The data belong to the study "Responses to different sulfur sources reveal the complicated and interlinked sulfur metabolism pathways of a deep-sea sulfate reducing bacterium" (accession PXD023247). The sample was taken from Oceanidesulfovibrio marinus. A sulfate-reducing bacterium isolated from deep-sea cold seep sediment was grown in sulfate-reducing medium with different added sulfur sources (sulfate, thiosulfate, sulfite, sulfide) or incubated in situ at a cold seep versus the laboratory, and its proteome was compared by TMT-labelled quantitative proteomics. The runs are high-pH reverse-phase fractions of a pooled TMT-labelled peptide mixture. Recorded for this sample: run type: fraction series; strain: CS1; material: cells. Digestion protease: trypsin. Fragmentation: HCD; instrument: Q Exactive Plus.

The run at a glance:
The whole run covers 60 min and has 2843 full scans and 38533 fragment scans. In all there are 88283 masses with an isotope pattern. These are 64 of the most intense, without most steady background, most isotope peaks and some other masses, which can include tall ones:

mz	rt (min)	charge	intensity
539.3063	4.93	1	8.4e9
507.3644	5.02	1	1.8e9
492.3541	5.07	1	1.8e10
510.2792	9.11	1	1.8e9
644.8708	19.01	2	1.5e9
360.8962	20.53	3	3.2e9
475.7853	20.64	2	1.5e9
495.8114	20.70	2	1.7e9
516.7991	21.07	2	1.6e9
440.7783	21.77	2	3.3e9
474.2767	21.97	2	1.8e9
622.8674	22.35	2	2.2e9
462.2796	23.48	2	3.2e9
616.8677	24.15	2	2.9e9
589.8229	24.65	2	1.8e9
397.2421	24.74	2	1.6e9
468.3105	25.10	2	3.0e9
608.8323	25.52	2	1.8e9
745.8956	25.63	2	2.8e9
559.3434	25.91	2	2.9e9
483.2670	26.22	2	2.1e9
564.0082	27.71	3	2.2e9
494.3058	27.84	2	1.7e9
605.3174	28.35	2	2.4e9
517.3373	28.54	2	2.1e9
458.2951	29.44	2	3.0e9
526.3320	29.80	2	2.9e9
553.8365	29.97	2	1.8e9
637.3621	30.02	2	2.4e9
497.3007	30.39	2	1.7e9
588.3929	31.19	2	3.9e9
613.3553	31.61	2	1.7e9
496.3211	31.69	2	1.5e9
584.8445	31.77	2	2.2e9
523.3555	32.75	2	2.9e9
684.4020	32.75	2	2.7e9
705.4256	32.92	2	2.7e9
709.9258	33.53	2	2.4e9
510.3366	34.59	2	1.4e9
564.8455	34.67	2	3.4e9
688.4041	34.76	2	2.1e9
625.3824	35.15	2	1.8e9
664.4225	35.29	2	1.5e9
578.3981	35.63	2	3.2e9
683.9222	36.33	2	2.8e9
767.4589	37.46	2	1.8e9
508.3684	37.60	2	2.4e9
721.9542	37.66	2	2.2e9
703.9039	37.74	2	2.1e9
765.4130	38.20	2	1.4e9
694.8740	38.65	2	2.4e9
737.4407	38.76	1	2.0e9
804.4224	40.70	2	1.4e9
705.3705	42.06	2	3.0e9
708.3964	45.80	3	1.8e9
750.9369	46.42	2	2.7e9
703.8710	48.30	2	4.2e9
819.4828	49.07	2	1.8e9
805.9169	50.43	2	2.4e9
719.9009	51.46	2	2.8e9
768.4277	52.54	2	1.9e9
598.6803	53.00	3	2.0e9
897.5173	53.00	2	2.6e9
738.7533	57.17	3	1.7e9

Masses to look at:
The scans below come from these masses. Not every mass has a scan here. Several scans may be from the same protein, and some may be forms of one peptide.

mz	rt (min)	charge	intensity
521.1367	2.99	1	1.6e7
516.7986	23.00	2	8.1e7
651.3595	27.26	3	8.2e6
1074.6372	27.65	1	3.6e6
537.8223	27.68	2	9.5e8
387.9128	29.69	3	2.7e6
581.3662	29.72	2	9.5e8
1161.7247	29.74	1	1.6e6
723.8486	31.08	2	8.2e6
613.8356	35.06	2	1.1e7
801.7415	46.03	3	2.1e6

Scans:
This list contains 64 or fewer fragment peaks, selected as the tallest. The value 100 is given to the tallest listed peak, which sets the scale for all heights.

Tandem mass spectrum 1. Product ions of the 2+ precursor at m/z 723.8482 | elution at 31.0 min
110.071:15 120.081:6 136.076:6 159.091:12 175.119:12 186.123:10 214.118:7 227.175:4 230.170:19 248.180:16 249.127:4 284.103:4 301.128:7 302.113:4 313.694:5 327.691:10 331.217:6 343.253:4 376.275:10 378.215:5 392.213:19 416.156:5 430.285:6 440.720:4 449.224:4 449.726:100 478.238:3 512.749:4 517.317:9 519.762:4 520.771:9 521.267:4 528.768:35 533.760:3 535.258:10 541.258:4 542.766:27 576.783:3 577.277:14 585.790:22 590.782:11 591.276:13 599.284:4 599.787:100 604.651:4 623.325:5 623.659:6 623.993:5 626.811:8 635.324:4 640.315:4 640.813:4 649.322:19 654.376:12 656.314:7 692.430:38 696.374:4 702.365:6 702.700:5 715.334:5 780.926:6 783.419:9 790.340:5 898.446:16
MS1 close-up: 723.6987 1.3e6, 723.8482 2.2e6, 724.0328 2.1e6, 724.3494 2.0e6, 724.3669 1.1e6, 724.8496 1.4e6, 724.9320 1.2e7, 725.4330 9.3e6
First choice: [+229.1629]-TVSHEDWNVM (confidence 99%)
Source protein: Uncharacterized protein (E8L03_10300, A0ABX6NFF3)
Fragment assignments: y2 +VM = 249.13, b1 +[+229.1629]-T = 331.22, b2 +V = 430.29, b3 +S = 517.32, b4 +H = 654.38, b5 +E = 783.42, b5^2+ = 392.21, b6 +D = 898.45, b6^2+ = 449.73, b7^2+ +W = 542.77, b8^2+ +N = 599.79, b9^2+ +V = 649.32, b6-H2O^2+ = 440.72, b7-H2O^2+ = 533.76, b8-H2O^2+ = 590.78, b8-NH3^2+ = 591.28, b9-H2O^2+ = 640.32, b9-NH3^2+ = 640.81, precursor-NH3^2+ = 715.33, NV-CO internal = 186.12, NV internal = 214.12, WN internal = 301.13, DW internal = 302.11, DWN internal = 416.16, immonium H = 110.07, immonium W = 159.09, tag ion = 230.17

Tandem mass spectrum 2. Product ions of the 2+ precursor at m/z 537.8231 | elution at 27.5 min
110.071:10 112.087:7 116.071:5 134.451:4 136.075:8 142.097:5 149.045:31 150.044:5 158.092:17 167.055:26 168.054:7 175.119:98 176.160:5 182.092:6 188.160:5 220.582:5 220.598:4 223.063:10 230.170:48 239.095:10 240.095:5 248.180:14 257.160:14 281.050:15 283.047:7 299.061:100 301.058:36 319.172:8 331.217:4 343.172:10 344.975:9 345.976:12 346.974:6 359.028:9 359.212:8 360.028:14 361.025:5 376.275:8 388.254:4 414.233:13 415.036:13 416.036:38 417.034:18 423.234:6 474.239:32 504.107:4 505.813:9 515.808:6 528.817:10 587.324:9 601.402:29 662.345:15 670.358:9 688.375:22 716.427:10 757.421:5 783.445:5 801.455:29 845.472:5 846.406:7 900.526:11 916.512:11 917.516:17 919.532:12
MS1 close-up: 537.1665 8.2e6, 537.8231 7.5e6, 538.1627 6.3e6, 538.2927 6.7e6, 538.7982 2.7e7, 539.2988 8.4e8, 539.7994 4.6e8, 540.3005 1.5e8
First choice: [+229.1629]-EDITLVR (confidence 90%)
Source protein: 6,7-dimethyl-8-ribityllumazine synthase (ribH, A0ABX6NGA3)
Fragment assignments: y1 +R = 175.12, y5 = 601.40, y6 +D = 716.43, b1 +[+229.1629]-E = 359.21, b2 +D = 474.24, b3 +I = 587.32, b4 +T = 688.38, b5 +L = 801.46, b6 +V = 900.53, y1-NH3 = 158.09, y2-NH3 = 257.16, b4-H2O = 670.36, b5-H2O = 783.45, a1 = 331.22, precursor-H2O^2+ = 528.82, immonium R-NH3 = 112.09, tag ion = 230.17

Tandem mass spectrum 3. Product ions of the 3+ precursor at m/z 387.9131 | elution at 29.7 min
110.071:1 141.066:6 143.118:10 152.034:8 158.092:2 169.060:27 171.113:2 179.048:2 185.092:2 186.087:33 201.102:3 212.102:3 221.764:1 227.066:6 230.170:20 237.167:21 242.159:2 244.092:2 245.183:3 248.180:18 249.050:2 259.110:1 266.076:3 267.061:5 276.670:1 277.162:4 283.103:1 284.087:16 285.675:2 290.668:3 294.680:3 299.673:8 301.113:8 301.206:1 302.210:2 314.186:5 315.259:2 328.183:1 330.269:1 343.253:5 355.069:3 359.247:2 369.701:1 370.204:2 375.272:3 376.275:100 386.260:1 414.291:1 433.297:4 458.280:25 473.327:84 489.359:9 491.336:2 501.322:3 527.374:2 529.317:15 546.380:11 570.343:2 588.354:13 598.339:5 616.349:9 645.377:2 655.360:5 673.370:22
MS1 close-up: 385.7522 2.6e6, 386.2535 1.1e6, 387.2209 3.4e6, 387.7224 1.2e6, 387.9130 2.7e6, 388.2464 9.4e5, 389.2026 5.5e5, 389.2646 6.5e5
First choice: [+229.1629]-LDASGLK[+229.1629] (confidence 99%)
Source protein: 6,7-dimethyl-8-ribityllumazine synthase (ribH, A0ABX6NGA3)
Fragment assignments: y1 +K[+229.1629] = 376.28, y2 +L = 489.36, y2^2+ = 245.18, y3 +G = 546.38, b1 +[+229.1629]-L = 343.25, b2 +D = 458.28, b3 +A = 529.32, b4 +S = 616.35, b5 +G = 673.37, y1-NH3 = 359.25, b4-H2O = 598.34, b5-H2O = 655.36, a1 = 315.26, a3 = 501.32, a4 = 588.35, a5 = 645.38, tag ion = 230.17

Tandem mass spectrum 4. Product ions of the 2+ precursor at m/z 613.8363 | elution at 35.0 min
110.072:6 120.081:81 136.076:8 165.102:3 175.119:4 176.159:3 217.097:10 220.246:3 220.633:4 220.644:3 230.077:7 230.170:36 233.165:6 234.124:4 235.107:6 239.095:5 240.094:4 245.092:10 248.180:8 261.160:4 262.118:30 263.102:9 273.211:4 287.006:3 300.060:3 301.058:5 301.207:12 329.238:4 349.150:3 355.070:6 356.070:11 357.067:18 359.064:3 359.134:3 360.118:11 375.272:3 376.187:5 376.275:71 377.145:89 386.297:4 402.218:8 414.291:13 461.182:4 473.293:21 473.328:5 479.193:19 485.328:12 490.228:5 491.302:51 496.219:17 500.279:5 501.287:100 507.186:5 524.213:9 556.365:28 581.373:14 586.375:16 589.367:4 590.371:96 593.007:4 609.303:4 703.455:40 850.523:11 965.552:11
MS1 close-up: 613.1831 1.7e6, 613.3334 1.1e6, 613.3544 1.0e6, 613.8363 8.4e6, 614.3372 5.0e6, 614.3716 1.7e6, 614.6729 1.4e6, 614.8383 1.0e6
First choice: FNDFIVDK[+229.1629] (confidence 99%)
Source protein: 6,7-dimethyl-8-ribityllumazine synthase (ribH, A0ABX6NGA3)
Fragment assignments: y1 +K[+229.1629] = 376.28, y2 +D = 491.30, y3 +V = 590.37, y4 +I = 703.46, y5 +F = 850.52, y6 +D = 965.55, b2 +FN = 262.12, b3 +D = 377.15, b4 +F = 524.21, y2-H2O = 473.29, b2-NH3 = 245.09, b3-H2O = 359.13, b3-NH3 = 360.12, b4-NH3 = 507.19, a2 = 234.12, a3 = 349.15, a4 = 496.22, ND internal = 230.08, FI-CO internal = 233.17, DF-CO internal = 235.11, FI internal = 261.16, DF internal = 263.10, DFI internal = 376.19, NDFI internal = 490.23, immonium F = 120.08, tag ion = 230.17

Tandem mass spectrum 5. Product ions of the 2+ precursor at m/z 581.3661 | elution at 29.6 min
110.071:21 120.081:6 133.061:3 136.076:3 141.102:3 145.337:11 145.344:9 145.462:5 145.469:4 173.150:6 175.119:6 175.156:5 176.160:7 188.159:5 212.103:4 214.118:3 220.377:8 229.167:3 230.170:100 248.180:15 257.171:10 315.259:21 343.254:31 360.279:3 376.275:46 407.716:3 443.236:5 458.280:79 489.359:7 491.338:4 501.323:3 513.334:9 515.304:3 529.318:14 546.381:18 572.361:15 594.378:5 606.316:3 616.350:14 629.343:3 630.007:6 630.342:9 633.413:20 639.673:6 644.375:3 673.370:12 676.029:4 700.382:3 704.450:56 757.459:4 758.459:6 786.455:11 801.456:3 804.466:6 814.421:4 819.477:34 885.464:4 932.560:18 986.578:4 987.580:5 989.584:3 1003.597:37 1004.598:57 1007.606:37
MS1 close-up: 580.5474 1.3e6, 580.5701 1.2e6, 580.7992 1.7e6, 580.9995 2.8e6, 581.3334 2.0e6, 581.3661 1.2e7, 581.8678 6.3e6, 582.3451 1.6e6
The same neutral mass as scan 3, at another charge and at about the same time. Shared peaks include scan 3's b1, b2, b3, b4, b5, y1, y2 and y3.
First choice: [+229.1629]-LDASGLK[+229.1629] (confidence 99%)
Source protein: 6,7-dimethyl-8-ribityllumazine synthase (ribH, A0ABX6NGA3)
Fragment assignments: y1 +K[+229.1629] = 376.28, y2 +L = 489.36, y3 +G = 546.38, y4 +S = 633.41, y5 +A = 704.45, y6 +D = 819.48, b1 +[+229.1629]-L = 343.25, b2 +D = 458.28, b3 +A = 529.32, b4 +S = 616.35, b5 +G = 673.37, b6 +L = 786.46, a1 = 315.26, a3 = 501.32, a6 = 758.46, precursor-H2O^2+ = 572.36, tag ion = 230.17

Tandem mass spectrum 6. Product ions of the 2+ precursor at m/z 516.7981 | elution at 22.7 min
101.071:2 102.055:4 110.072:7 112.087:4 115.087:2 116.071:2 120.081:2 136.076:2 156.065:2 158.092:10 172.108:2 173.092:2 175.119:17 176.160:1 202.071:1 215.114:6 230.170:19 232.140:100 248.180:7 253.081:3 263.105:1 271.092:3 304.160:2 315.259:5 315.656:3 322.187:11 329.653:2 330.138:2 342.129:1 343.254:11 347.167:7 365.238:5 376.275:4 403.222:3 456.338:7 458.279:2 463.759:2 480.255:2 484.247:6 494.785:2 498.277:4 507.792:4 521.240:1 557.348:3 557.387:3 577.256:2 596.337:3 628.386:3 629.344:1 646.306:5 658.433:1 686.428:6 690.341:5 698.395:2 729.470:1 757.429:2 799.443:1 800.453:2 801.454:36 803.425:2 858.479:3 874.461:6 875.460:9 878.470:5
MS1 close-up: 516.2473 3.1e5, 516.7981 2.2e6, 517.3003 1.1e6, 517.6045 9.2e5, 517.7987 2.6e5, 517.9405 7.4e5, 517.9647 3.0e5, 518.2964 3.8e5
First choice: [+229.1629]-LLTEDGR (confidence 85%)
Source protein: Metal ABC transporter permease (E8L03_07570, A0ABX6NDX5)
Fragment assignments: y1 +R = 175.12, y2 +G = 232.14, y3 +D = 347.17, y5 +TE = 577.26, y6 +L = 690.34, b1 +[+229.1629]-L = 343.25, b2 +L = 456.34, b3 +T = 557.39, b4 +E = 686.43, b5 +D = 801.45, b6 +G = 858.48, y1-NH3 = 158.09, y2-NH3 = 215.11, y3-NH3 = 330.14, a1 = 315.26, a4 = 658.43, precursor-H2O^2+ = 507.79, immonium E = 102.06, immonium R-NH3 = 112.09, tag ion = 230.17

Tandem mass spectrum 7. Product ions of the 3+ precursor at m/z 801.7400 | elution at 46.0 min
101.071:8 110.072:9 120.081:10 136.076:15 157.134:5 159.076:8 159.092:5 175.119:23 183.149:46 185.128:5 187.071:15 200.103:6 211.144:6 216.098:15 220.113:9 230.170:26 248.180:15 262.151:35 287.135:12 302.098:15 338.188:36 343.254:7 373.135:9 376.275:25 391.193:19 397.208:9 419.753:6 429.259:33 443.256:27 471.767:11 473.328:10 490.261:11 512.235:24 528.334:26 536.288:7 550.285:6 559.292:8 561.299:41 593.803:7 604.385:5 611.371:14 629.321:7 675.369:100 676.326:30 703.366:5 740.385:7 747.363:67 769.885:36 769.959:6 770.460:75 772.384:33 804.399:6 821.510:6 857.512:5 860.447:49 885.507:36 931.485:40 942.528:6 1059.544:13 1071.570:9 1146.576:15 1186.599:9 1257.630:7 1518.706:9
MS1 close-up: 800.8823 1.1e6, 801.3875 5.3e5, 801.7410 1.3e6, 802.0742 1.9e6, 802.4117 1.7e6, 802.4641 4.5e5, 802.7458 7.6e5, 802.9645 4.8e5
First choice: [+229.1629]-LGQM[+15.9949]PIGEDASQAIADAVESR (confidence 99%)
Source protein: Uncharacterized protein (E8L03_10300, A0ABX6NFF3)
Fragment assignments: y1 +R = 175.12, y2 +S = 262.15, y3 +E = 391.19, y4 +V = 490.26, y5 +A = 561.30, y6 +D = 676.33, y7 +A = 747.36, y8 +I = 860.45, y9 +A = 931.49, y10 +Q = 1059.54, y11 +S = 1146.58, y15 = 1518.71, b1 +[+229.1629]-L = 343.25, b3 +GQ = 528.33, b4 +M[+15.9949] = 675.37, b6 +PI = 885.51, b7 +G = 942.53, b8 +E = 1071.57, b9 +D = 1186.60, b10 +A = 1257.63, b4-CH4SO = 611.37, b6-CH4SO = 821.51, a6 = 857.51, AI-CO internal = 157.13, AS internal = 159.08, PI-CO internal = 183.15, AI internal = 185.13, GE internal = 187.07, QA internal = 200.10, PI internal = 211.14, SQ internal = 216.10, ASQ internal = 287.14, GED internal = 302.10, GEDA internal = 373.14, PIGE internal = 397.21, PIGED internal = 512.24, immonium Q = 101.07, tag ion = 230.17

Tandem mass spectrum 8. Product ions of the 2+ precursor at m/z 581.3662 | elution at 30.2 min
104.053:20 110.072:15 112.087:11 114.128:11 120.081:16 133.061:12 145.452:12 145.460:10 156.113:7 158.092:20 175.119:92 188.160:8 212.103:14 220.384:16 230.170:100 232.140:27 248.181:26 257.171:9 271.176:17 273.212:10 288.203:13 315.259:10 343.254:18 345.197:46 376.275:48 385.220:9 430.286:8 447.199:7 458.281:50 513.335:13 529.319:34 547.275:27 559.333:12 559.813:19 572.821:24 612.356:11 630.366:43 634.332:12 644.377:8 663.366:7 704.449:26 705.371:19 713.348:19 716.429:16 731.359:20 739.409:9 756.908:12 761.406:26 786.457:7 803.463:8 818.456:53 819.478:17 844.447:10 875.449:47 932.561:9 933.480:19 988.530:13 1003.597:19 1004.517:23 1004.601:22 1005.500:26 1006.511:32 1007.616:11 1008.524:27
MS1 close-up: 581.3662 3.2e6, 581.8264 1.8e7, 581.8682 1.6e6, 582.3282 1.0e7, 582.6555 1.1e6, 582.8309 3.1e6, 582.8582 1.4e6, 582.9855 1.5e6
The same precursor as scan 5. The peaks in common include that scan's b1, b2, b3, b6, y1, y5 and y6.
First choice: [+229.1629]-LDASGLK[+229.1629] (confidence 95%)
Source protein: 6,7-dimethyl-8-ribityllumazine synthase (ribH, A0ABX6NGA3)
Fragment assignments: y1 +K[+229.1629] = 376.28, y5 = 704.45, y6 +D = 819.48, b1 +[+229.1629]-L = 343.25, b2 +D = 458.28, b3 +A = 529.32, b6 +SGL = 786.46, a1 = 315.26, a2 = 430.29, tag ion = 230.17
Probably co-isolated: [+229.1629]-DLATMNLR (2+, m/z 581.83): y1 = 175.12, y2 = 288.20, b4 = 630.37, y5 = 634.33, y6 = 705.37, b5 = 761.41, y7 = 818.46, b6 = 875.45, b7 = 988.53

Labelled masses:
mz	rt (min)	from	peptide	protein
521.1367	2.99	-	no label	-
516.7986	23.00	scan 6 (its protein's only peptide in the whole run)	[+229.1629]-LLTEDGR	Metal ABC transporter permease (A0ABX6NDX5) (rests on one peptide)
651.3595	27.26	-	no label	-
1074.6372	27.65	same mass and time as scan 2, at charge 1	[+229.1629]-EDITLVR	ribH
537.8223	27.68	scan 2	[+229.1629]-EDITLVR	ribH
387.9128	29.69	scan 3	[+229.1629]-LDASGLK[+229.1629]	ribH
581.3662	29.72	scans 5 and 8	[+229.1629]-LDASGLK[+229.1629]	ribH
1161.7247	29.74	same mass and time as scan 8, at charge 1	[+229.1629]-LDASGLK[+229.1629]	ribH
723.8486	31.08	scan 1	[+229.1629]-TVSHEDWNVM	Uncharacterized protein (A0ABX6NFF3)
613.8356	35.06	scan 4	FNDFIVDK[+229.1629]	ribH
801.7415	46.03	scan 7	[+229.1629]-LGQM[+15.9949]PIGEDASQAIADAVESR	Uncharacterized protein (A0ABX6NFF3)

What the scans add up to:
- Scans 1 and 7: 2 peptides of Uncharacterized protein (E8L03_10300, A0ABX6NFF3). These scans cover residues 1245-1265 and 1303-1312 of its 1347 residues.
- Scans 2, 3, 4, 5 and 8: 3 peptides of 6,7-dimethyl-8-ribityllumazine synthase (ribH, A0ABX6NGA3). These scans cover residues 11-17, 25-32 and 49-55 of its 156 residues.